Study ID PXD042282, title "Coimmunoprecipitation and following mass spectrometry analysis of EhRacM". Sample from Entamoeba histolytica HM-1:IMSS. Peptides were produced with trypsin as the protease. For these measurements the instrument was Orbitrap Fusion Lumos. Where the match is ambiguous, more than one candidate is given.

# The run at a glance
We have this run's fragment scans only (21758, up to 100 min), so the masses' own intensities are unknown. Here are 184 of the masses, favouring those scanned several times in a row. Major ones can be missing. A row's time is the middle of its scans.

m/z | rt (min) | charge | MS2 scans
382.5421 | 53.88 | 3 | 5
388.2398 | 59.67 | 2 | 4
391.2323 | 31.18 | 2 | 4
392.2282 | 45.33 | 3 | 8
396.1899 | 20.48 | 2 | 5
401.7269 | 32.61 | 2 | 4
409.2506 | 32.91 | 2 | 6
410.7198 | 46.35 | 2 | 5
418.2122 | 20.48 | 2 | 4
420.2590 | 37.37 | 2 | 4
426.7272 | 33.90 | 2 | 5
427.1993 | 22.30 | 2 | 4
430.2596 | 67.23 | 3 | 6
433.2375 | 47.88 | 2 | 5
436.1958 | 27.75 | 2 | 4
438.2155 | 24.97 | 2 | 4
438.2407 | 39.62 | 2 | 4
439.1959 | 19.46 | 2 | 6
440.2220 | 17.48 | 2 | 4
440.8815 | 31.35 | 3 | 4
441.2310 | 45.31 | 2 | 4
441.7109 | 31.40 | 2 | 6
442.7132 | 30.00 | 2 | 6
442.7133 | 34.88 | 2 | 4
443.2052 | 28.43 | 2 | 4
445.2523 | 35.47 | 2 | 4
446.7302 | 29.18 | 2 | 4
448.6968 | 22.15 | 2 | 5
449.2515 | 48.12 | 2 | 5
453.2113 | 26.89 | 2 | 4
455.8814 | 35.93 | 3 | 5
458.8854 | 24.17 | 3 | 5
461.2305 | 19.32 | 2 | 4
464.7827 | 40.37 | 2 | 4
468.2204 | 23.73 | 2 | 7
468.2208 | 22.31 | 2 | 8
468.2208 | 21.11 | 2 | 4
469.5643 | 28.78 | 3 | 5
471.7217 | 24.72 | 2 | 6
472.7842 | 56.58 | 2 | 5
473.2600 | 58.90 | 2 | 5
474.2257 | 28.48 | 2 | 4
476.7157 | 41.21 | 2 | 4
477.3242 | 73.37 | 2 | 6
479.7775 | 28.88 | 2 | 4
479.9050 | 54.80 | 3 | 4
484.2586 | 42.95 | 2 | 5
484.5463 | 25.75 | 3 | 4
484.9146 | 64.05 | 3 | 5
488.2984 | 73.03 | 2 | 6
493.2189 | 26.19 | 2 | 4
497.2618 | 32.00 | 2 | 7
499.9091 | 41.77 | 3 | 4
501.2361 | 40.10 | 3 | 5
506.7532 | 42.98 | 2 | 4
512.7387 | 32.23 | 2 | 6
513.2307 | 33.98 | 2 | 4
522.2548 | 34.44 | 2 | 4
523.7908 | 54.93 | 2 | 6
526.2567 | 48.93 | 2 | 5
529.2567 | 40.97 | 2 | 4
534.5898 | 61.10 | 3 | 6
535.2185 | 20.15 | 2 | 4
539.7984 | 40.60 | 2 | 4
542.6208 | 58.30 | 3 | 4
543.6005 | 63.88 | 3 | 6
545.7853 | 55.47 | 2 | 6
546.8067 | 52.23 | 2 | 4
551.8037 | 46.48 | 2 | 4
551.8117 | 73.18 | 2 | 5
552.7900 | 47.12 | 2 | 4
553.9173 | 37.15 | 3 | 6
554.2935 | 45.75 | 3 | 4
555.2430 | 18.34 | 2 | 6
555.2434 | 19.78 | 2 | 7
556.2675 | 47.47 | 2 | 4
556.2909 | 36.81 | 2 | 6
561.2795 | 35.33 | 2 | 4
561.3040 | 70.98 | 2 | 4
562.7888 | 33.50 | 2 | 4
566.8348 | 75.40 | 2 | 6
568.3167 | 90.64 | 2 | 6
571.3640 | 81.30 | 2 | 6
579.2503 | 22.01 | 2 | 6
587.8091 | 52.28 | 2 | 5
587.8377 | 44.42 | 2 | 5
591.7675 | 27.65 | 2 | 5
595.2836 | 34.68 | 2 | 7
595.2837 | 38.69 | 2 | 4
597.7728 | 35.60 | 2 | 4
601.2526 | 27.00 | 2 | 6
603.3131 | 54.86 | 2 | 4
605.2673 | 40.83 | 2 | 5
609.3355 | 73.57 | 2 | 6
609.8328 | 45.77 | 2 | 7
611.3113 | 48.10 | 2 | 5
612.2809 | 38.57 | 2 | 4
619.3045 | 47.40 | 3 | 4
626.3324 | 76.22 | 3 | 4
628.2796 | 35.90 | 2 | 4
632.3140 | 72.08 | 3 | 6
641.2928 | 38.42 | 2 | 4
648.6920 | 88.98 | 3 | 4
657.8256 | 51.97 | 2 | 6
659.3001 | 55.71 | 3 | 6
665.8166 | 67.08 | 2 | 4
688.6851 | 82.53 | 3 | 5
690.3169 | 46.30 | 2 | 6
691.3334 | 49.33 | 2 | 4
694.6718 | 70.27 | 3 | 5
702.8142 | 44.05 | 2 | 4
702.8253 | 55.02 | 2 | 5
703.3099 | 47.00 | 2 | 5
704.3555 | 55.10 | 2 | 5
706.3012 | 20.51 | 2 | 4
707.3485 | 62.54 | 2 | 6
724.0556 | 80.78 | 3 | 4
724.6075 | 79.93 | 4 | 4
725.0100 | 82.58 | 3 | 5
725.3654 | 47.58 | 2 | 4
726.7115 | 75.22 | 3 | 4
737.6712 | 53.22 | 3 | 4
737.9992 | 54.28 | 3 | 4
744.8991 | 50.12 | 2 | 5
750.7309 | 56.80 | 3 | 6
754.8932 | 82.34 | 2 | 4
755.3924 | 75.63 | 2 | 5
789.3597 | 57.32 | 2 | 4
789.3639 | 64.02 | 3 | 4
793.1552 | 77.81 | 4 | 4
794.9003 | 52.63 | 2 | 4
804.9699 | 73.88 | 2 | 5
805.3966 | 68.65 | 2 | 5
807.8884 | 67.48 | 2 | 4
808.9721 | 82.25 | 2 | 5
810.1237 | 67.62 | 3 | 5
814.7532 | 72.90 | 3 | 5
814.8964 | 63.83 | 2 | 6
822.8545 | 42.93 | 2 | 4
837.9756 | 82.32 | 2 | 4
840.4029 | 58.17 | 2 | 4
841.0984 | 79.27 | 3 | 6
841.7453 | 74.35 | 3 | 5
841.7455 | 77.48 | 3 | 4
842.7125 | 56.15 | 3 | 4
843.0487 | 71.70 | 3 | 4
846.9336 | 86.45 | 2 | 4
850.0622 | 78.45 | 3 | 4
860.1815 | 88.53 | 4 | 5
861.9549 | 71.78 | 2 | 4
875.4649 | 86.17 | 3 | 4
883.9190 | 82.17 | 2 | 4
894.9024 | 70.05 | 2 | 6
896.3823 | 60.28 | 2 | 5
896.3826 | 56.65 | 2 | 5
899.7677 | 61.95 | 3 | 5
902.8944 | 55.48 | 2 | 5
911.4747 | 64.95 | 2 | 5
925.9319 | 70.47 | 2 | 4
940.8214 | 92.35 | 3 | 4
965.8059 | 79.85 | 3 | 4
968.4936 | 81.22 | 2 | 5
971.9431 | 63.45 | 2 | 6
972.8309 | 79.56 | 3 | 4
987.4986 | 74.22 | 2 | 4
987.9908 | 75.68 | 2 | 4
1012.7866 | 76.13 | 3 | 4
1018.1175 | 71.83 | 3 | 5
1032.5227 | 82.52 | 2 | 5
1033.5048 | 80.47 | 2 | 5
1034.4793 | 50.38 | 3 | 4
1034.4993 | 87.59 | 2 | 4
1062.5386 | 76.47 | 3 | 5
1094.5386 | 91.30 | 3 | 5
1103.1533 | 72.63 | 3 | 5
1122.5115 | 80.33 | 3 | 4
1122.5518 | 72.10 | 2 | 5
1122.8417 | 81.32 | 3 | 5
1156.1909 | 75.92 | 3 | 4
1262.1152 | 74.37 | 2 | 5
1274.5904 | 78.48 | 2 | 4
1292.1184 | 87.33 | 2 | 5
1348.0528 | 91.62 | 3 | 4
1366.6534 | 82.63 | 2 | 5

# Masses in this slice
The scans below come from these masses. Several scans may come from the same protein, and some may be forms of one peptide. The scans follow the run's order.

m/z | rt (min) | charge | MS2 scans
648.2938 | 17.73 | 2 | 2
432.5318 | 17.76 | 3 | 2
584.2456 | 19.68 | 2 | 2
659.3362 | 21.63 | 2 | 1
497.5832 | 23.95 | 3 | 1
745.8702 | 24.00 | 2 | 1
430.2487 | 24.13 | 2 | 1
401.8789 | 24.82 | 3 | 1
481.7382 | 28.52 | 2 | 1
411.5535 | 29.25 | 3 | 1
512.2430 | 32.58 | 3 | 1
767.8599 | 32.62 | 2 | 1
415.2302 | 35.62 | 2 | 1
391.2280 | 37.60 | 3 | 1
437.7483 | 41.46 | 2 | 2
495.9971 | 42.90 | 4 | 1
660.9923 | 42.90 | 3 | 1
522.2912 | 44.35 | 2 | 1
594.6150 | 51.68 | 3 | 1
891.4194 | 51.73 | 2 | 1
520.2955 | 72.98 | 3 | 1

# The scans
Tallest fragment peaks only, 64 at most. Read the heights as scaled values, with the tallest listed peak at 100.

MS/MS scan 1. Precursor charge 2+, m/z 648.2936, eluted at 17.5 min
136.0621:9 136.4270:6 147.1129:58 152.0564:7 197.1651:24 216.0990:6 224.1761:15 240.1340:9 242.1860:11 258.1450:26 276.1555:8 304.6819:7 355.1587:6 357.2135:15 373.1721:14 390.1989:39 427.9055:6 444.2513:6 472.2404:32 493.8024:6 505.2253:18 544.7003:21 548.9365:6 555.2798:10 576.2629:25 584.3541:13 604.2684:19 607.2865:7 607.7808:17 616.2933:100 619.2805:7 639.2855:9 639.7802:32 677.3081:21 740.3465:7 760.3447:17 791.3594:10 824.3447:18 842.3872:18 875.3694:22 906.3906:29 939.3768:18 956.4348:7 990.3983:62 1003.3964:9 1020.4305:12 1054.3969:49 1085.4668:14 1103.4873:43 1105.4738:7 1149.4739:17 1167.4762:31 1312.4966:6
First choice: KLDDM(ox)TADNEK - 99%
From: Myosin heavy chain (EHI_110180, C4LU72)
Fragment ions:
ion	m/z
precursor-CH4SO++	616.2933
y(9)-CH4SO	990.3983
y(1)	147.1129
y(9)	1054.3969
y(10)-CH4SO	1103.4873
y(3)	390.1989
precursor-NH3++	639.7802
b(4)	472.2404
y(10)	1167.4762
b(8)	906.3906
y(2)-H2O	258.1450
y(5)	576.2629
y(8)-CH4SO	875.3694
y(6)	677.3081
y(4)	505.2253
b(8)-CH4SO	842.3872
y(8)	939.3768
y(7)	824.3447
y(7)-CH4SO	760.3447
b(10)	1149.4739
b(3)	357.2135
b(2)-H2O	224.1761
y(3)-NH3	373.1721
b(9)	1020.4305
b(2)	242.1860
b(5)-CH4SO	555.2798
b(7)	791.3594
b(9)-NH3	1003.3964
precursor-H2O++	639.2855
y(2)	276.1555
b(9)-CH4SO	956.4348
b(5)	619.2805

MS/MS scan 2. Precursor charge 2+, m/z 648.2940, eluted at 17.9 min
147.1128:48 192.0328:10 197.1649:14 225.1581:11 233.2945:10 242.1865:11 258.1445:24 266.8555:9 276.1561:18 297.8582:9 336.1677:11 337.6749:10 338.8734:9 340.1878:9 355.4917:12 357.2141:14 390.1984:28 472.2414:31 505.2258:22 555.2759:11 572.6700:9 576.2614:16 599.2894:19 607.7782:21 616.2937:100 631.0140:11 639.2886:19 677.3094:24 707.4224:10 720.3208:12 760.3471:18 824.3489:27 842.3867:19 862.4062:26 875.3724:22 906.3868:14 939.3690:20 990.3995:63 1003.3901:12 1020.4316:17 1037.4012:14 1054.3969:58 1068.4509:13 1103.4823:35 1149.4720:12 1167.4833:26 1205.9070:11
Same precursor as scan 1 and at about the same time. Shared peaks include scan 1's y(3), y(4), y(5), y(6), y(7), y(8), y(9) and y(10).
First choice: KLDDM(ox)TADNEK - 99%
From: Myosin heavy chain (EHI_110180, C4LU72)
Fragment ions:
ion	m/z
precursor-CH4SO++	616.2937
y(9)-CH4SO	990.3995
y(9)	1054.3969
y(1)	147.1128
y(10)-CH4SO	1103.4823
b(4)	472.2414
y(3)	390.1984
y(7)	824.3489
y(10)	1167.4833
y(6)	677.3094
y(2)-H2O	258.1445
y(4)	505.2258
y(8)-CH4SO	875.3724
y(8)	939.3690
b(8)-CH4SO	842.3867
precursor-H2O++	639.2886
y(2)	276.1561
y(7)-CH4SO	760.3471
b(9)	1020.4316
y(5)	576.2614
b(3)	357.2141
b(8)	906.3868
b(6)	720.3208
b(10)	1149.4720
b(5)-CH4SO	555.2759
b(2)	242.1865
b(2)-NH3	225.1581
b(3)-NH3	340.1878

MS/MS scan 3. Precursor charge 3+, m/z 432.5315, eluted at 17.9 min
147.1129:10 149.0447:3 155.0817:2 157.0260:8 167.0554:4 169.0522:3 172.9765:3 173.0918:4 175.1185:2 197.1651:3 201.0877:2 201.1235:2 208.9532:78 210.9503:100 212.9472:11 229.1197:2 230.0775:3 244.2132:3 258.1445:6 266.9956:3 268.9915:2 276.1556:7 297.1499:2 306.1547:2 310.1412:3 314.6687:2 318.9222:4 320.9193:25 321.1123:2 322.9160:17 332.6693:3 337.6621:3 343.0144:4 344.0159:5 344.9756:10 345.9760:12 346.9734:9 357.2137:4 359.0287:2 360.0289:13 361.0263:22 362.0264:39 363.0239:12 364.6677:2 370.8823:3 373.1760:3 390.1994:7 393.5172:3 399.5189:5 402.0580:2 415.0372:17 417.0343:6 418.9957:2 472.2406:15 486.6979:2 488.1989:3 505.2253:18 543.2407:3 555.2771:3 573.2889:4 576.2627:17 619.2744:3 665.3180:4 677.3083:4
Same neutral mass as scan 1, at another charge and at about the same time. The peaks in common include scan 1's b(4), b(5), y(1), y(2), y(3), y(4), y(5) and y(6).
First choice: KLDDM(ox)TADNEK - 99%
From: Myosin heavy chain (EHI_110180, C4LU72)
Fragment ions:
ion	m/z
y(4)	505.2253
y(5)	576.2627
b(4)	472.2406
y(1)	147.1129
y(3)	390.1994
y(2)	276.1556
y(2)-H2O	258.1445
y(6)	677.3083
b(3)	357.2137
b(5)-CH4SO	555.2771
y(3)-NH3	373.1760
b(5)	619.2744
b(5)++	310.1412
y(4)-NH3	488.1989

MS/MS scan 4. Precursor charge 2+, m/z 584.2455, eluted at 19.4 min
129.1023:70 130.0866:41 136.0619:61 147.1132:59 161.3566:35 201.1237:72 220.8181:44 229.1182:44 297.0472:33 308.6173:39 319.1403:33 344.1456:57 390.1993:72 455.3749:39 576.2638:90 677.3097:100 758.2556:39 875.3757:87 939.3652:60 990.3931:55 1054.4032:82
Against scan 1, the neutral mass is about 128.10 Da lighter. Shared peaks include that scan's y(1), y(3), y(5), y(6), y(8) and y(9). Moved by the same mass: that scan's b(3) to 229.1182 (b(2) here), b(4) to 344.1456 (b(3) here).
First choice: LDDM(ox)TADNEK - 99%
From: Myosin heavy chain (EHI_110180, C4LU72)
Fragment ions:
ion	m/z
y(6)	677.3097
y(5)	576.2638
y(8)-CH4SO	875.3757
y(9)	1054.4032
a(2)	201.1237
y(3)	390.1993
y(1)-H2O	129.1023
y(8)	939.3652
y(1)	147.1132
b(3)	344.1456
b(2)	229.1182
y(1)-NH3	130.0866

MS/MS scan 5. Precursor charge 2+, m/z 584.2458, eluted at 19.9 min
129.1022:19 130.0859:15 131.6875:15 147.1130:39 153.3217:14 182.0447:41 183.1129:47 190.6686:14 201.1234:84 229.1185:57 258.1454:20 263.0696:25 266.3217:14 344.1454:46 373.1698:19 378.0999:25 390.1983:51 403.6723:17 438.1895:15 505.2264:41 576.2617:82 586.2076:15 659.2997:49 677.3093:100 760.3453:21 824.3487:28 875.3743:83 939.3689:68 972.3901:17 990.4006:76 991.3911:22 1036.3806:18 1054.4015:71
The same precursor as scan 4 and at about the same time. Shared peaks include scan 4's b(2), b(3), y(1), y(3), y(5), y(6), y(8) and y(9).
First choice: LDDM(ox)TADNEK - 99%
From: Myosin heavy chain (EHI_110180, C4LU72)
Fragment ions:
ion	m/z
y(6)	677.3093
a(2)	201.1234
y(8)-CH4SO	875.3743
y(5)	576.2617
y(9)-CH4SO	990.4006
y(9)	1054.4015
y(8)	939.3689
b(2)	229.1185
y(3)	390.1983
y(6)-H2O	659.2997
b(3)	344.1454
y(4)	505.2264
y(1)	147.1130
y(7)	824.3487
DM(ox) internal	263.0696
DDM(ox) internal	378.0999
y(7)-CH4SO	760.3453
y(2)-H2O	258.1454
y(1)-H2O	129.1022
y(3)-NH3	373.1698
y(9)-H2O	1036.3806
y(7)-H2O++	403.6723
y(1)-NH3	130.0859

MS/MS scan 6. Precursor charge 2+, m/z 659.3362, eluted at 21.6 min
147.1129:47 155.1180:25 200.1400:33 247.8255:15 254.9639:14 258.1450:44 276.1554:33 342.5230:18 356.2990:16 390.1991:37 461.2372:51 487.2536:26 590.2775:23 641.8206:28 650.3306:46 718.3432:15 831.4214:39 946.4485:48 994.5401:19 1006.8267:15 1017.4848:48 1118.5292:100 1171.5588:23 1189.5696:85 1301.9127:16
First choice: KATADLQEANEK - 99%
From: Myosin heavy chain (EHI_110180, C4LU72)
Fragment ions:
ion	m/z
y(10)	1118.5292
y(11)	1189.5696
y(4)	461.2372
y(8)	946.4485
y(9)	1017.4848
y(1)	147.1129
precursor-H2O++	650.3306
y(2)-H2O	258.1450
y(7)	831.4214
y(3)	390.1991
b(2)	200.1400
y(2)	276.1554
b(5)	487.2536
y(5)	590.2775
b(11)	1171.5588
y(6)	718.3432

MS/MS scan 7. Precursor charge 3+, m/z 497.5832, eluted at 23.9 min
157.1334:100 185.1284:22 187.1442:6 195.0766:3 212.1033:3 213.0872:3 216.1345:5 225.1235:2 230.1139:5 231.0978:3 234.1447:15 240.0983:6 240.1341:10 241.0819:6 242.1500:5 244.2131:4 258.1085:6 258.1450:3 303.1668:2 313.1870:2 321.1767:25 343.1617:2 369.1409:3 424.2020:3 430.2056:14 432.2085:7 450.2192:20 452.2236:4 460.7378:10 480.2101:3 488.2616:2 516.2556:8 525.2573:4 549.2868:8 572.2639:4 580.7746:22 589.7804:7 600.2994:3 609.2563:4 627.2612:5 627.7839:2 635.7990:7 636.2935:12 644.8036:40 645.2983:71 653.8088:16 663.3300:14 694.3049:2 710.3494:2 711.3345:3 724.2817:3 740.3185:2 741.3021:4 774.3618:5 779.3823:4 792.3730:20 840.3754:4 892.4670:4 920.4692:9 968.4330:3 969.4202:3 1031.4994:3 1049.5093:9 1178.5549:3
First choice: ALQEEKENVESSK - 99%
From: Myosin heavy chain (EHI_110180, C4LU72)
Fragment ions:
ion	m/z
a(2)	157.1334
y(11)-NH3++	645.2983
y(11)-H2O++	644.8036
y(3)	321.1767
y(10)-H2O++	580.7746
b(2)	185.1284
y(7)	792.3730
y(4)	450.2192
y(11)++	653.8088
y(2)	234.1447
y(6)	663.3300
EK-H2O internal	240.1341
y(8)++	460.7378
y(8)	920.4692
y(9)	1049.5093
y(9)-H2O++	516.2556
y(5)	549.2868
y(10)++	589.7804
y(4)-H2O	432.2085
QE internal	258.1085
QE-H2O internal	240.0983
y(2)-H2O	216.1345
LQ internal	242.1500
y(7)-H2O	774.3618
QE-CO internal	230.1139
y(9)++	525.2573
y(8)-NH3++	452.2236
EK internal	258.1450
y(9)-H2O	1031.4994
y(10)	1178.5549
y(3)-H2O	303.1668
y(12)++	710.3494
ENV internal	343.1617
b(3)	313.1870

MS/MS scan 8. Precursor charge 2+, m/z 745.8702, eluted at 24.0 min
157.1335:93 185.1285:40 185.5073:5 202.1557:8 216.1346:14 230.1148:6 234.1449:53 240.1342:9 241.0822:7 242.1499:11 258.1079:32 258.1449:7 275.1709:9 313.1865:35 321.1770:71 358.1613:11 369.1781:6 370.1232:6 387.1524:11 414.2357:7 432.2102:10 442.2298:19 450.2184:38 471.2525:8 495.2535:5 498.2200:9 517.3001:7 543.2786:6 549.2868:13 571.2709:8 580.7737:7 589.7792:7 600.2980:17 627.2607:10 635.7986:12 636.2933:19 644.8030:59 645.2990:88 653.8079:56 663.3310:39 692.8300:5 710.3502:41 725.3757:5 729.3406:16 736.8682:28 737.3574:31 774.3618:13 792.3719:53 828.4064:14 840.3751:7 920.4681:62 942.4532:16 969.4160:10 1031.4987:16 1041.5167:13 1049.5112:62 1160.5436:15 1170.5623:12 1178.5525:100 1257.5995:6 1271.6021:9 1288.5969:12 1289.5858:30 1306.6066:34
Same neutral mass as scan 7, in a different charge state and at about the same time. Shared peaks include that scan's y(6), y(7), y(8), y(9), y(10), y(10)++, y(11)++ and y(12)++.
First choice: ALQEEKENVESSK - 99%
From: Myosin heavy chain (EHI_110180, C4LU72)
Fragment ions:
ion	m/z
y(10)	1178.5525
a(2)	157.1335
y(11)-NH3++	645.2990
y(3)	321.1770
y(8)	920.4681
y(9)	1049.5112
y(11)-H2O++	644.8030
y(11)++	653.8079
y(7)	792.3719
y(2)	234.1449
y(12)++	710.3502
b(2)	185.1285
y(6)	663.3310
y(4)	450.2184
b(3)	313.1865
y(11)	1306.6066
QE internal	258.1079
precursor-NH3++	737.3574
y(11)-NH3	1289.5858
precursor-H2O++	736.8682
b(4)	442.2298
b(8)	942.4532
y(9)-H2O	1031.4987
y(10)-H2O	1160.5436
b(7)	828.4064
y(2)-H2O	216.1346
y(7)-H2O	774.3618
y(5)	549.2868
b(9)	1041.5167
y(11)-H2O	1288.5969
b(10)	1170.5623
LQ internal	242.1499
QEE internal	387.1524
y(4)-H2O	432.2102
EK-H2O internal	240.1342
b(5)	571.2709
KENV internal	471.2525
a(4)	414.2357
EK internal	258.1449
y(10)-H2O++	580.7737
y(10)++	589.7792
b(11)	1257.5995
a(5)	543.2786
QE-CO internal	230.1148

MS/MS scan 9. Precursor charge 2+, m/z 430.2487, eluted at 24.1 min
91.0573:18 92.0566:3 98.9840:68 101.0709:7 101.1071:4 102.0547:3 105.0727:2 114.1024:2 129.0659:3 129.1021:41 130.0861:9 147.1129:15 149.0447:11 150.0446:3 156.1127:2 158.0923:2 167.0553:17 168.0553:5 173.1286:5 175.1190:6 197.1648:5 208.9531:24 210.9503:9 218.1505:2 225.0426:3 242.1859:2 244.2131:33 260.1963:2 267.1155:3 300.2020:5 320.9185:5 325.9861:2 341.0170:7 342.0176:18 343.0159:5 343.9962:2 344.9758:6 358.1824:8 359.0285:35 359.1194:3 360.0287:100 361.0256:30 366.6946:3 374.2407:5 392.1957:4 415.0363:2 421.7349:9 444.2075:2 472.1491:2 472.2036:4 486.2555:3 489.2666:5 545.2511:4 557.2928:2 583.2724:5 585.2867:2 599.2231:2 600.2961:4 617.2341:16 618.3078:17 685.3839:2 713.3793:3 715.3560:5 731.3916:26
First choice: KLEDNLK - 99%
From: Myosin heavy chain (EHI_110180, C4LU72)
Fragment ions:
ion	m/z
y(1)-H2O	129.1021
y(6)	731.3916
y(5)	618.3078
y(1)	147.1129
precursor-NH3++	421.7349
y(1)-NH3	130.0861
b(5)-NH3	583.2724
y(4)	489.2666
y(3)	374.2407
b(5)	600.2961
a(1)	101.1071
b(6)	713.3793
imm. E	102.0547
b(4)	486.2555
y(2)	260.1963
b(2)	242.1859
a(6)	685.3839

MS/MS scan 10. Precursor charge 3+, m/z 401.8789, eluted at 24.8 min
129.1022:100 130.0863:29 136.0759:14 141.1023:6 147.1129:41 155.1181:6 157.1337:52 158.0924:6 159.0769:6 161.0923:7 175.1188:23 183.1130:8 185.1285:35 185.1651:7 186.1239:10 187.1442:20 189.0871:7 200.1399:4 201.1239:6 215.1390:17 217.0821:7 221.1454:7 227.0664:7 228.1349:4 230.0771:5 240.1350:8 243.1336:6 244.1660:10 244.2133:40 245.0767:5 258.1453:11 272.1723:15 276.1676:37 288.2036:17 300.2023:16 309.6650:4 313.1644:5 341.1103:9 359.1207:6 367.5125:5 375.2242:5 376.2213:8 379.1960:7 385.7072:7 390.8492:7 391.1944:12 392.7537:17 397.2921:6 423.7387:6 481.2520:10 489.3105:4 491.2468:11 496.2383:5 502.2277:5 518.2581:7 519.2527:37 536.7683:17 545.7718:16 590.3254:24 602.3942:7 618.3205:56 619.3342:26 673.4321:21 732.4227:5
First choice: LEDNLKDTQK - 99%
From: Myosin heavy chain (EHI_110180, C4LU72)
Fragment ions:
ion	m/z
y(1)-H2O	129.1022
y(1)	147.1129
y(1)-NH3	130.0863
y(5)	619.3342
a(2)	215.1390
y(9)-H2O++	536.7683
y(9)++	545.7718
y(2)-NH3	258.1453
y(4)	491.2468
y(8)++	481.2520
EDN-H2O internal	341.1103
y(3)	376.2213
b(2)	243.1336
y(7)++	423.7387
EDN internal	359.1207
y(6)	732.4227

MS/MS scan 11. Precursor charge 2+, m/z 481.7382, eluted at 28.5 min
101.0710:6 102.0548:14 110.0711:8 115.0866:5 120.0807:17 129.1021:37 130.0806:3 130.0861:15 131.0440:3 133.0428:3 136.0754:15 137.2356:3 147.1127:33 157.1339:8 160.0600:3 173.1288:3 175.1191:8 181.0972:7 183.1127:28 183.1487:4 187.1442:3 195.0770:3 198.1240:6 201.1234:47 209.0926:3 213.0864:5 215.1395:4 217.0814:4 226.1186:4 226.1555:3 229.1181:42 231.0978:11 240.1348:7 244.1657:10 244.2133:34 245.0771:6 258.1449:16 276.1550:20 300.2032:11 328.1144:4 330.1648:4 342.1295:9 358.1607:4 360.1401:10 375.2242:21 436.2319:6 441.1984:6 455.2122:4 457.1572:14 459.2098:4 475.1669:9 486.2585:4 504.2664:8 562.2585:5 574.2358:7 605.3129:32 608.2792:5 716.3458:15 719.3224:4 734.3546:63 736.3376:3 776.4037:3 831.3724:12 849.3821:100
First choice: LDETEVEK - 99%
From: Myosin heavy chain (EHI_110180, C4LU72)
Fragment ions:
ion	m/z
y(7)	849.3821
y(6)	734.3546
a(2)	201.1234
b(2)	229.1181
y(1)-H2O	129.1021
y(1)	147.1127
y(5)	605.3129
y(3)	375.2242
y(2)	276.1550
y(2)-H2O	258.1449
y(6)-H2O	716.3458
y(1)-NH3	130.0861
imm. E	102.0548
y(7)-H2O	831.3724
ET internal	231.0978
ETE internal	360.1401
DETE internal	475.1669
ETE-H2O internal	342.1295
y(4)	504.2664
b(4)-H2O	441.1984
DE internal	245.0771
ET-H2O internal	213.0864
b(4)	459.2098
DE-CO internal	217.0814
y(4)-H2O	486.2585
a(3)	330.1648
b(3)	358.1607

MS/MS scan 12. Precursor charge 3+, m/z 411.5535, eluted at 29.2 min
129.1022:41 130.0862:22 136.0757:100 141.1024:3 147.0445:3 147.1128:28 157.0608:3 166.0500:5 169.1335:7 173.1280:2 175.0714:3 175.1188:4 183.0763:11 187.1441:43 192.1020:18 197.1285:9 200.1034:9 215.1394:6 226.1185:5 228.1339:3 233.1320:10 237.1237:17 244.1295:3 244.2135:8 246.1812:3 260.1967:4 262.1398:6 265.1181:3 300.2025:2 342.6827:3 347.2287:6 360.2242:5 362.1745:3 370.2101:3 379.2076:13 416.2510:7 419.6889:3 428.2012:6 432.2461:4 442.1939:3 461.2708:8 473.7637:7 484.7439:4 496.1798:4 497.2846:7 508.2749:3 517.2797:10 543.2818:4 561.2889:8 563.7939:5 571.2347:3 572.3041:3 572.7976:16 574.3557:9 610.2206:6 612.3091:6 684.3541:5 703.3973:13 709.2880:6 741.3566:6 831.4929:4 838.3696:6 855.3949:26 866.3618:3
First choice: AQSDKELNSLK - 99%
From: Myosin heavy chain (EHI_110180, C4LU72)
Fragment ions:
ion	m/z
y(1)-H2O	129.1022
y(1)	147.1128
y(1)-NH3	130.0862
y(10)-NH3++	572.7976
y(6)	703.3973
b(2)-NH3	183.0763
y(9)++	517.2797
b(2)	200.1034
y(5)	574.3557
y(4)	461.2708
y(7)++	416.2510
y(8)++	473.7637
y(3)	347.2287
y(7)	831.4929
y(2)	260.1967
y(9)-H2O++	508.2749
y(10)-H2O++	572.3041
Looks chimeric with: YTINEDHNVK/3 at m/z 411.54, with y(2) 246.1812, b(2) 265.1181, y(3) 360.2242, y(4) 497.2846, y(5) 612.3091, y(6) 741.3566, y(7) 855.3949

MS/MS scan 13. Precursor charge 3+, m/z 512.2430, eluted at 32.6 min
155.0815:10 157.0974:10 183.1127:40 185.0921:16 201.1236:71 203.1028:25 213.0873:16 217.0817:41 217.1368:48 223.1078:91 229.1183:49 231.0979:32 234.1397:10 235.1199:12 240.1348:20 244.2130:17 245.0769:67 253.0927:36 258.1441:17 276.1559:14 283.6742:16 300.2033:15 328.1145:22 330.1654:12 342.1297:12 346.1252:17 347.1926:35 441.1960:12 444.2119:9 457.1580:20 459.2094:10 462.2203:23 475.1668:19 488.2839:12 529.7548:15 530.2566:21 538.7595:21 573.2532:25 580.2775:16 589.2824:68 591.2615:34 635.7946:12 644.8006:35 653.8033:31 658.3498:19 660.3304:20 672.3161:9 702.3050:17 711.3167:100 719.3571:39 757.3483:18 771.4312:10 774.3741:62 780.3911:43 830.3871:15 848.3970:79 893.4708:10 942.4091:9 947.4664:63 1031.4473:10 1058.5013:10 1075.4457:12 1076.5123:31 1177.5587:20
Relative to scan 11, this peptide measures about 572.25 Da heavier. Recurring here: that scan's b(2), b(4) and y(2). Shifted by that mass: scan 11's y(1) to 719.3571 (y(6) here), y(3) to 947.4664 (y(8) here), y(4) to 1076.5123 (y(9) here), y(5) to 1177.5587 (y(10) here).
First choice: LDETEVEKEDAEK - 99%
From: Myosin heavy chain (EHI_110180, C4LU72)
Fragment ions:
ion	m/z
y(12)++	711.3167
y(7)	848.3970
a(2)	201.1236
y(10)++	589.2824
DE internal	245.0769
y(8)	947.4664
b(2)	229.1183
DE-CO internal	217.0817
y(6)	719.3571
y(3)	347.1926
y(11)-H2O++	644.8006
y(5)	591.2615
ET internal	231.0979
y(11)++	653.8033
y(9)	1076.5123
ET-CO internal	203.1028
y(5)-H2O	573.2532
y(4)	462.2203
DET-H2O internal	328.1145
y(9)++	538.7595
y(10)	1177.5587
DETE internal	475.1668
y(2)-H2O	258.1441
DET internal	346.1252
y(10)-H2O++	580.2775
ET-H2O internal	213.0873
y(9)-H2O++	529.7548
y(7)-H2O	830.3871
y(2)	276.1559
b(4)-H2O	441.1960
a(3)	330.1654
y(9)-H2O	1058.5013
b(4)	459.2094
y(4)-H2O	444.2119

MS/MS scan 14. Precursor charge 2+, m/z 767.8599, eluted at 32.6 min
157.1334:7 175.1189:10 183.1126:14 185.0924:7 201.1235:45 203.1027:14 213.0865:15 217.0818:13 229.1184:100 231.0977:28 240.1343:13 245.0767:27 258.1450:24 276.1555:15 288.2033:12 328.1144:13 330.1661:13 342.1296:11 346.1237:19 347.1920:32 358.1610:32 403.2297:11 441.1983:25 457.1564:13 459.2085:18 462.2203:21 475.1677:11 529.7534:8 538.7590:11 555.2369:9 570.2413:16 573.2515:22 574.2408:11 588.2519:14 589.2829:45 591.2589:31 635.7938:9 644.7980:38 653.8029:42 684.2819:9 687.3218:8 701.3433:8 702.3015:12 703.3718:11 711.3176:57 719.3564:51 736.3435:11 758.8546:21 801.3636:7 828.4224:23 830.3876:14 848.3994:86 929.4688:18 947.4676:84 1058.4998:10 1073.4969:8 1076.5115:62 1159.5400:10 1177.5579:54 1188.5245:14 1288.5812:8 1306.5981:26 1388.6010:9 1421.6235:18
Same neutral mass as scan 13, at another charge and at about the same time. The peaks in common include scan 13's y(7), y(8), y(9), y(9)++, y(10), y(10)++, y(11)++ and y(12)++.
First choice: LDETEVEKEDAEK - 99%
From: Myosin heavy chain (EHI_110180, C4LU72)
Fragment ions:
ion	m/z
b(2)	229.1184
y(7)	848.3994
y(8)	947.4676
y(9)	1076.5115
y(12)++	711.3176
y(10)	1177.5579
y(6)	719.3564
y(10)++	589.2829
a(2)	201.1235
y(11)++	653.8029
y(11)-H2O++	644.7980
y(3)	347.1920
b(3)	358.1610
y(5)	591.2589
ET internal	231.0977
DE internal	245.0767
y(11)	1306.5981
b(4)-H2O	441.1983
y(2)-H2O	258.1450
y(5)-H2O	573.2515
y(4)	462.2203
precursor-H2O++	758.8546
DET internal	346.1237
y(12)	1421.6235
b(4)	459.2085
b(5)-H2O	570.2413
y(2)	276.1555
ET-H2O internal	213.0865
ET-CO internal	203.1027
y(7)-H2O	830.3876
b(5)	588.2519
b(10)	1188.5245
DET-H2O internal	328.1144
DE-CO internal	217.0818
a(3)	330.1661
y(9)++	538.7590
DETE internal	475.1677
y(5)-NH3	574.2408
y(9)-H2O	1058.4998
y(10)-H2O	1159.5400
b(12)	1388.6010
y(6)-H2O	701.3433
b(9)	1073.4969
y(9)-H2O++	529.7534
b(6)	687.3218
y(11)-H2O	1288.5812

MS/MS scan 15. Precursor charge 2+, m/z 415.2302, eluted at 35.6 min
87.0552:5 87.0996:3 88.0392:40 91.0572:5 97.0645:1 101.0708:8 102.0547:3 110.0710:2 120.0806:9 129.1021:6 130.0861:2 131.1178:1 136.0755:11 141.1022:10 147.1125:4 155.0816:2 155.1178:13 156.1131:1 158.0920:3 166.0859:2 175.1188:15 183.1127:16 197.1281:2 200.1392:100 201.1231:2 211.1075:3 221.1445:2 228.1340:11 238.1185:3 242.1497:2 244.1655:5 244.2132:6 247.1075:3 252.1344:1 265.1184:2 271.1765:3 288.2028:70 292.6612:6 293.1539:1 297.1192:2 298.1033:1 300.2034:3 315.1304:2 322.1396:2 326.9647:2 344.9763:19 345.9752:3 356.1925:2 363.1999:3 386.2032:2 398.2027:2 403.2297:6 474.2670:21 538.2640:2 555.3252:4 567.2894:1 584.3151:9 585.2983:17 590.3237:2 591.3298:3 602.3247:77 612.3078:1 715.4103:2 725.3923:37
First choice: NIQADLR - 99%
From: Myosin heavy chain (EHI_110180, C4LU72)
Fragment ions:
ion	m/z
a(2)	200.1392
y(5)	602.3247
y(2)	288.2028
imm. D	88.0392
y(4)	474.2670
y(5)-NH3	585.2983
y(1)	175.1188
b(2)	228.1340
y(5)-H2O	584.3151
imm. Q	101.0708
y(5)-H2O++	292.6612
y(3)	403.2297
a(1)	87.0552
y(2)-NH3	271.1765
y(1)-NH3	158.0920
b(2)-NH3	211.1075
y(6)	715.4103
QAD internal	315.1304
b(3)	356.1925
IQ internal	242.1497
y(3)-NH3	386.2032
y(5)-NH3++	293.1539

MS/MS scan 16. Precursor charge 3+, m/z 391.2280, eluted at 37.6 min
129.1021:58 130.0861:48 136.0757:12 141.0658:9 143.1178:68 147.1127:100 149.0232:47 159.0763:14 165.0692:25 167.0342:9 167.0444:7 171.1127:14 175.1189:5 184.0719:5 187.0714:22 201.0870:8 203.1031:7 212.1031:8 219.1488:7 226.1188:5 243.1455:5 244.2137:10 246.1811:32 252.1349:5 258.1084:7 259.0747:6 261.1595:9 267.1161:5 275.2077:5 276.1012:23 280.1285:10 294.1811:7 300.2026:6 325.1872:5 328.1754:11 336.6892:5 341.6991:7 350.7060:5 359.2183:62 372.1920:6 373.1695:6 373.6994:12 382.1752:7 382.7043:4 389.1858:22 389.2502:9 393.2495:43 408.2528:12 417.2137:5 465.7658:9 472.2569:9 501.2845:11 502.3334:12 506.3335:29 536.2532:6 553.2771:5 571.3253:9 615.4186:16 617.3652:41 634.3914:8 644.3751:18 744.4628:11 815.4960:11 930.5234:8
First choice: AVADAELLNKK - 99%
From: Myosin heavy chain (EHI_110180, C4LU72)
Fragment ions:
ion	m/z
y(1)	147.1127
a(2)	143.1178
y(1)-H2O	129.1021
y(1)-NH3	130.0861
y(5)	615.4186
b(2)	171.1127
y(7)++	408.2528
y(4)	502.3334
y(9)++	501.2845
y(6)	744.4628
y(7)	815.4960
y(3)	389.2502
y(8)++	465.7658
y(8)	930.5234
ADA internal	258.1084
y(2)	275.2077

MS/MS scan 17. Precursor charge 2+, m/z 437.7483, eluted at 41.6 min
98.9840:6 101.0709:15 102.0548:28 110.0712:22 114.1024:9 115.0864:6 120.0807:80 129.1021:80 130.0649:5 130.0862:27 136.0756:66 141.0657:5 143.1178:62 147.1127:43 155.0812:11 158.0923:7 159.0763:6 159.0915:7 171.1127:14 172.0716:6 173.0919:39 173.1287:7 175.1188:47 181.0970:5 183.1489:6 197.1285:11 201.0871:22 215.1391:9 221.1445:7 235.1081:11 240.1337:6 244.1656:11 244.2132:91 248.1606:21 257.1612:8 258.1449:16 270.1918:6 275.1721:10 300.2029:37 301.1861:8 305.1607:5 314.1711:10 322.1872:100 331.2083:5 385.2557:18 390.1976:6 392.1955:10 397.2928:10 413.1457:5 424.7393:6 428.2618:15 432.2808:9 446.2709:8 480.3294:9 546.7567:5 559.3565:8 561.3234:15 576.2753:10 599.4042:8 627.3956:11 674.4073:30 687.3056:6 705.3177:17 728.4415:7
First choice: AELEALTK - 99%
From: Myosin heavy chain (EHI_110180, C4LU72)
Fragment ions:
ion	m/z
y(1)-H2O	129.1021
y(1)	147.1127
a(2)	173.0919
y(6)	674.4073
imm. E	102.0548
y(1)-NH3	130.0862
b(2)	201.0871
y(2)	248.1606
y(5)	561.3234
b(3)	314.1711
y(4)	432.2808

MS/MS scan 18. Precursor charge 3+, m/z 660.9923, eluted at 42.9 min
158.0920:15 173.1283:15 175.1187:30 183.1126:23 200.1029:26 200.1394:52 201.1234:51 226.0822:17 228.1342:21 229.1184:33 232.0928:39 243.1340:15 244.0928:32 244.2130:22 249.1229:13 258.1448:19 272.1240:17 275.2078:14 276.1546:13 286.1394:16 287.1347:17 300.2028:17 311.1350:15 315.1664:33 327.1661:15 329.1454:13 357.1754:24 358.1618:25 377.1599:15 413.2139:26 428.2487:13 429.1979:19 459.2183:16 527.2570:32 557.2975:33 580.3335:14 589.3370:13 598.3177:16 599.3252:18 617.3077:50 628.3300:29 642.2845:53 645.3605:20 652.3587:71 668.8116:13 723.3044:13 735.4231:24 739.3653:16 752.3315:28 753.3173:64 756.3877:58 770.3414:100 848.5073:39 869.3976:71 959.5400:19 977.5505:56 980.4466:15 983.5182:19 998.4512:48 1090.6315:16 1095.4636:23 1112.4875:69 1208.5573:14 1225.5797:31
First choice: AKDLEAQLNEVQDNHEK - 99%
From: Myosin heavy chain (EHI_110180, C4LU72)
Fragment ions:
ion	m/z
y(6)	770.3414
y(9)	1112.4875
y(6)-NH3	753.3173
b(7)	756.3877
y(5)	642.2845
b(2)	200.1394
DL-CO internal	201.1234
y(8)	998.4512
b(5)	557.2975
b(3)	315.1664
DL internal	229.1184
NE internal	244.0928
y(4)	527.2570
y(10)	1225.5797
b(6)	628.3300
y(6)-H2O	752.3315
y(3)	413.2139
AQ internal	200.1029
DLE internal	358.1618
LNE internal	357.1754
y(9)-NH3	1095.4636
b(2)-NH3	183.1126
LN internal	228.1342
DLEA internal	429.1979
y(2)-H2O	258.1448
b(9)	983.5182
NE-H2O internal	226.0822
b(7)-NH3	739.3653
LE internal	243.1340
y(6)-NH3++	377.1599
EAQ-H2O internal	311.1350
y(8)-H2O	980.4466
y(10)-NH3	1208.5573
b(4)	428.2487
y(2)	276.1546
y(11)-NH3++	668.8116
EAQ internal	329.1454

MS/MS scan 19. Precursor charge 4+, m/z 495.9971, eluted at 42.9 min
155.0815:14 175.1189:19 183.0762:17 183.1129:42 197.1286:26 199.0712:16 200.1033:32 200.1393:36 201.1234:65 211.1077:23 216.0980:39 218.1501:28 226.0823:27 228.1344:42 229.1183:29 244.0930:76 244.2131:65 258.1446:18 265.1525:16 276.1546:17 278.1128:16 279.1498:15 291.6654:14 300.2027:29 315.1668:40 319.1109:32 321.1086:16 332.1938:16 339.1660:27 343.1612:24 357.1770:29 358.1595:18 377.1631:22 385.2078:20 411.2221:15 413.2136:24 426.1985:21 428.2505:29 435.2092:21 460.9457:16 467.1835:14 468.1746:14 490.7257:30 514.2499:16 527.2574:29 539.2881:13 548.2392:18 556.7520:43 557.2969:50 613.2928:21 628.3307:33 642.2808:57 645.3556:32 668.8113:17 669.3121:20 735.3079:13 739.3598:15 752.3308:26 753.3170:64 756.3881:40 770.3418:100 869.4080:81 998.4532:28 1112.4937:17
The same neutral mass as scan 18, at another charge and at about the same time. Recurring here: scan 18's b(7), y(2), y(3), y(4), y(5), y(6), y(8) and y(9).
First choice: AKDLEAQLNEVQDNHEK - 99%
From: Myosin heavy chain (EHI_110180, C4LU72)
Fragment ions:
ion	m/z
y(6)	770.3418
y(7)	869.4080
NE internal	244.0930
DL-CO internal	201.1234
y(6)-NH3	753.3170
y(5)	642.2808
b(5)	557.2969
y(9)++	556.7520
LN internal	228.1344
b(2)-NH3	183.1129
b(7)	756.3881
b(3)	315.1668
NE-CO internal	216.0980
b(2)	200.1393
b(6)	628.3307
AQ internal	200.1033
y(8)-H2O++	490.7257
b(4)	428.2505
DL internal	229.1183
LNE internal	357.1770
y(4)	527.2574
y(8)	998.4532
NE-H2O internal	226.0823
LNE-H2O internal	339.1660
y(6)-H2O	752.3308
NEV internal	343.1612
y(3)	413.2136
y(6)-NH3++	377.1631
y(7)++	435.2092
y(10)++	613.2928
y(11)-NH3++ isotope	669.3121
DLE internal	358.1595
y(2)-H2O	258.1446
y(9)-NH3++	548.2392
y(11)-NH3++	668.8113
y(2)	276.1546
y(9)	1112.4937
b(7)-NH3	739.3598
b(4)-NH3	411.2221
b(5)++	279.1498

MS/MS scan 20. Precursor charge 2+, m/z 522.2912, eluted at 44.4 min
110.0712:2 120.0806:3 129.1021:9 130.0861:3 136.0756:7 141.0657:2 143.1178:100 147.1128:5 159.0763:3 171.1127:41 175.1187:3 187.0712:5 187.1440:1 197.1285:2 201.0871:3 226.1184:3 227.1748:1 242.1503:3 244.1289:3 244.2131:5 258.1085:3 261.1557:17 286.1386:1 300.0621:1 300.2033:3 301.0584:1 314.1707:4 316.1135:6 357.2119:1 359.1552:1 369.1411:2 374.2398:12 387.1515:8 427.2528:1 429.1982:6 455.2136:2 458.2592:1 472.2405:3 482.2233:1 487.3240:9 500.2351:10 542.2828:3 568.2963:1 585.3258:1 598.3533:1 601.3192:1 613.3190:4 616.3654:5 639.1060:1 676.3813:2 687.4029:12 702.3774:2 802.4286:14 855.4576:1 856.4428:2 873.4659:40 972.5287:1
Compared with scan 16, this peptide measures about 128.09 Da lighter. Shared peaks include that scan's b(2) and y(1). Shifted by that mass: scan 16's y(3) to 261.1557 (y(2) here), y(4) to 374.2398 (y(3) here), y(5) to 487.3240 (y(4) here), y(6) to 616.3654 (y(5) here), y(7) to 687.4029 (y(6) here).
First choice: AVADAELLNK - 99%
From: Myosin heavy chain (EHI_110180, C4LU72)
Fragment ions:
ion	m/z
a(2)	143.1178
b(2)	171.1127
y(8)	873.4659
y(2)	261.1557
y(7)	802.4286
y(6)	687.4029
y(3)	374.2398
y(1)-H2O	129.1021
y(4)	487.3240
ADAE internal	387.1515
DAE internal	316.1135
DAEL internal	429.1982
y(1)	147.1128
y(5)	616.3654
AD internal	187.0712
AEL internal	314.1707
ADA internal	258.1085
b(3)	242.1503
y(2)-NH3	244.1289
AE internal	201.0871
AD-CO internal	159.0763
y(1)-NH3	130.0861
y(8)-NH3	856.4428
y(3)-NH3	357.2119
y(8)-H2O	855.4576
LL internal	227.1748
VAD internal	286.1386
AELL internal	427.2528
y(5)-H2O	598.3533
y(9)	972.5287

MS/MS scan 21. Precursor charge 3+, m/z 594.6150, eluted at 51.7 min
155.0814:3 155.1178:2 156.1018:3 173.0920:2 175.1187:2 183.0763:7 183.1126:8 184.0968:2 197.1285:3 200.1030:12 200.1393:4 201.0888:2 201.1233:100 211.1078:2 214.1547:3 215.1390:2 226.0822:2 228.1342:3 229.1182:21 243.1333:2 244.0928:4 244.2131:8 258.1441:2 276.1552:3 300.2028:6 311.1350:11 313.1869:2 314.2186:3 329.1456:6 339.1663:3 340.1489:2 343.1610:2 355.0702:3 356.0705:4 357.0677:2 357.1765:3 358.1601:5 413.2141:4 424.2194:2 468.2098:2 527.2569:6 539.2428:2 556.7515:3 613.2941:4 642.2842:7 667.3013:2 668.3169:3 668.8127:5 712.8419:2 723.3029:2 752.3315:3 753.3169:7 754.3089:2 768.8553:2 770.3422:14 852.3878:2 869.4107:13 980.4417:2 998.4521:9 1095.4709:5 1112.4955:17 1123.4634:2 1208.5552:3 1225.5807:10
Against scan 18, this peptide measures about 199.13 Da lighter. Shared peaks include scan 18's y(2), y(3), y(4), y(5), y(6), y(8), y(9) and y(10). Moved by the same mass: scan 18's b(4) to 229.1182 (b(2) here), b(5) to 358.1601 (b(3) here).
First choice: DLEAQLNEVQDNHEK - 99%
From: Myosin heavy chain (EHI_110180, C4LU72)
Fragment ions:
ion	m/z
a(2)	201.1233
b(2)	229.1182
y(9)	1112.4955
y(6)	770.3422
y(7)	869.4107
AQ internal	200.1030
EAQ-H2O internal	311.1350
y(10)	1225.5807
y(8)	998.4521
y(5)	642.2842
EA-H2O internal	183.0763
y(6)-NH3	753.3169
EAQ internal	329.1456
y(4)	527.2569
b(3)	358.1601
y(11)-NH3++	668.8127
y(9)-NH3	1095.4709
LN-CO internal	200.1393
NE internal	244.0928
y(3)	413.2141
y(10)++	613.2941
y(6)-H2O	752.3315
y(11)-H2O++	668.3169
LN internal	228.1342
y(10)-NH3	1208.5552
LNE internal	357.1765
LNE-H2O internal	339.1663
y(9)++	556.7515
y(2)	276.1552
EA-CO internal	173.0920
y(12)++	712.8419
y(8)-H2O	980.4417
b(5)-H2O	539.2428
NEV internal	343.1610
y(2)-H2O	258.1441
b(2)-H2O	211.1078
LE-CO internal	215.1390
y(7)-NH3	852.3878
AQL internal	313.1869
NE-H2O internal	226.0822
LE internal	243.1333
b(3)-H2O	340.1489
y(13)-NH3++	768.8553
EA internal	201.0888

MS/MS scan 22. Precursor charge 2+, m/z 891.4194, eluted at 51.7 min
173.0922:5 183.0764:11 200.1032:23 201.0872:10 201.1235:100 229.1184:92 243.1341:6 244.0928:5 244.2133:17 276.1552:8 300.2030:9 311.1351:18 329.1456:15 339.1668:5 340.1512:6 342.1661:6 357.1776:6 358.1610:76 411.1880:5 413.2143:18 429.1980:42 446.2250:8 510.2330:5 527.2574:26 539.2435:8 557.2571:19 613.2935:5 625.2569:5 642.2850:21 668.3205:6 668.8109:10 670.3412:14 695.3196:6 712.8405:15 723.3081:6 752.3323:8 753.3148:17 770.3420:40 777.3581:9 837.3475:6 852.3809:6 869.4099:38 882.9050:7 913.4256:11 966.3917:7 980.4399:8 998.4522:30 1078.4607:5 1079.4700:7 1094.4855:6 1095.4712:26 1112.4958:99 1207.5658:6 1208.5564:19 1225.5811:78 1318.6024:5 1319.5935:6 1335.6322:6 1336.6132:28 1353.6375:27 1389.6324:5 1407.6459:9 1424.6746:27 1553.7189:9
Same neutral mass as scan 21, in a different charge state and at about the same time. Shared peaks include that scan's y(5), y(6), y(7), y(8), y(9), y(10), y(10)++ and y(12)++.
First choice: DLEAQLNEVQDNHEK - 99%
From: Myosin heavy chain (EHI_110180, C4LU72)
Fragment ions:
ion	m/z
a(2)	201.1235
y(9)	1112.4958
b(2)	229.1184
y(10)	1225.5811
b(3)	358.1610
b(4)	429.1980
y(6)	770.3420
y(7)	869.4099
y(8)	998.4522
y(11)-NH3	1336.6132
y(11)	1353.6375
y(12)	1424.6746
y(9)-NH3	1095.4712
y(4)	527.2574
AQ internal	200.1032
y(5)	642.2850
y(10)-NH3	1208.5564
b(5)	557.2571
EAQ-H2O internal	311.1351
y(3)	413.2143
y(6)-NH3	753.3148
EAQ internal	329.1456
y(12)++	712.8405
b(6)	670.3412
EA-H2O internal	183.0764
b(8)	913.4256
y(11)-NH3++	668.8109
EA internal	201.0872
y(12)-NH3	1407.6459
y(13)	1553.7189
y(13)++	777.3581
y(6)-H2O	752.3323
y(8)-H2O	980.4399
y(2)	276.1552
b(5)-H2O	539.2435
precursor-NH3++	882.9050
b(3)-H2O	340.1512
y(9)-H2O	1094.4855
y(11)-H2O	1335.6322
y(10)-H2O	1207.5658
LNE internal	357.1776
y(11)-H2O++	668.3205
LE internal	243.1341
y(7)-NH3	852.3809
NE internal	244.0928
y(10)++	613.2935
LNE-H2O internal	339.1668
y(4)-NH3	510.2330
b(4)-H2O	411.1880
EA-CO internal	173.0922
y(5)-NH3	625.2569

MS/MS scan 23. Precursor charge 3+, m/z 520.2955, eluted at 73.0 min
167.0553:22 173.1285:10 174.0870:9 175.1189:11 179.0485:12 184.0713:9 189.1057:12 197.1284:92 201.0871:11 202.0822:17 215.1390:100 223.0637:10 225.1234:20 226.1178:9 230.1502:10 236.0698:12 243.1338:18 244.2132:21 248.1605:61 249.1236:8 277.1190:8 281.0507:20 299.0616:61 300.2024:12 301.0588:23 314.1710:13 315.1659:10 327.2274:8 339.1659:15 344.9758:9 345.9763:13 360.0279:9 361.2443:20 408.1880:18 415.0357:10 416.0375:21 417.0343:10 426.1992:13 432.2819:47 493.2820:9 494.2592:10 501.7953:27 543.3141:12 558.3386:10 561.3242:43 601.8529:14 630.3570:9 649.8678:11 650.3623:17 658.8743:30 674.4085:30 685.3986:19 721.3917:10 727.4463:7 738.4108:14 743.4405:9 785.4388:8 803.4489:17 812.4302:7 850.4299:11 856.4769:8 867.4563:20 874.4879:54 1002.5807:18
Relative to scan 17, this peptide measures about 684.38 Da heavier. The peaks in common include scan 17's y(2), y(4), y(5) and y(6).
First choice: ELNSLKAELEALTK - 99%
From: Myosin heavy chain (EHI_110180, C4LU72)
Fragment ions:
ion	m/z
a(2)	215.1390
y(2)	248.1605
y(8)	874.4879
y(4)	432.2819
y(5)	561.3242
y(12)++	658.8743
y(6)	674.4085
y(9)++	501.7953
b(8)-H2O	867.4563
b(2)-H2O	225.1234
y(3)	361.2443
b(2)	243.1338
y(9)	1002.5807
NS internal	202.0822
y(7)	803.4489
y(12)-NH3++	650.3623
b(3)-H2O	339.1659
y(11)++	601.8529
b(7)-H2O	738.4108
AEL internal	314.1710
b(4)-H2O	426.1992
y(5)-H2O	543.3141
AE internal	201.0871
y(12)-H2O++	649.8678
LNS internal	315.1659
y(10)++	558.3386
y(2)-H2O	230.1502
NS-CO internal	174.0870
NS-H2O internal	184.0713
y(9)-NH3++	493.2820
y(7)-H2O	785.4388
y(8)-H2O	856.4769

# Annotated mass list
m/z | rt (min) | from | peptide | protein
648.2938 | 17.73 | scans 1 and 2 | KLDDM(ox)TADNEK | Myosin heavy chain (C4LU72)
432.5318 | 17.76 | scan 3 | KLDDM(ox)TADNEK | Myosin heavy chain (C4LU72)
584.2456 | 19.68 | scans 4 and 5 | LDDM(ox)TADNEK | Myosin heavy chain (C4LU72)
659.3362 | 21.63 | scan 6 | KATADLQEANEK | Myosin heavy chain (C4LU72)
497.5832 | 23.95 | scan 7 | ALQEEKENVESSK | Myosin heavy chain (C4LU72)
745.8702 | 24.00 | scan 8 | ALQEEKENVESSK | Myosin heavy chain (C4LU72)
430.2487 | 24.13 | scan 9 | KLEDNLK | Myosin heavy chain (C4LU72)
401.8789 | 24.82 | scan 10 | LEDNLKDTQK | Myosin heavy chain (C4LU72)
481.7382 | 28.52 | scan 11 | LDETEVEK | Myosin heavy chain (C4LU72)
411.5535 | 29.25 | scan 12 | AQSDKELNSLK | Myosin heavy chain (C4LU72)
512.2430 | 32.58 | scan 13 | LDETEVEKEDAEK | Myosin heavy chain (C4LU72)
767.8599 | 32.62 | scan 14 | LDETEVEKEDAEK | Myosin heavy chain (C4LU72)
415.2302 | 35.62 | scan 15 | NIQADLR | Myosin heavy chain (C4LU72)
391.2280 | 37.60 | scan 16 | AVADAELLNKK | Myosin heavy chain (C4LU72)
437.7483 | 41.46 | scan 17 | AELEALTK | Myosin heavy chain (C4LU72)
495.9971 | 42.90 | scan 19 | AKDLEAQLNEVQDNHEK | Myosin heavy chain (C4LU72)
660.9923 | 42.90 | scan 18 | AKDLEAQLNEVQDNHEK | Myosin heavy chain (C4LU72)
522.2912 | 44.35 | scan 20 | AVADAELLNK | Myosin heavy chain (C4LU72)
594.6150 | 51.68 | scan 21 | DLEAQLNEVQDNHEK | Myosin heavy chain (C4LU72)
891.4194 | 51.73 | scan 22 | DLEAQLNEVQDNHEK | Myosin heavy chain (C4LU72)
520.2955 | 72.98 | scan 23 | ELNSLKAELEALTK | Myosin heavy chain (C4LU72)

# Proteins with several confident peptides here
- Scans 1, 2, 3, 4, 5, 6, 7, 8, 9, 10, 11, 12, 13, 14, 15, 16, 17, 18, 19, 20, 21, 22 and 23: 16 peptides of Myosin heavy chain (EHI_110180, C4LU72). These scans cover residues 1232-1244, 1255-1267, 1276-1297, 1302-1329, 1331-1349 and 1381-1399 of its 2151 residues.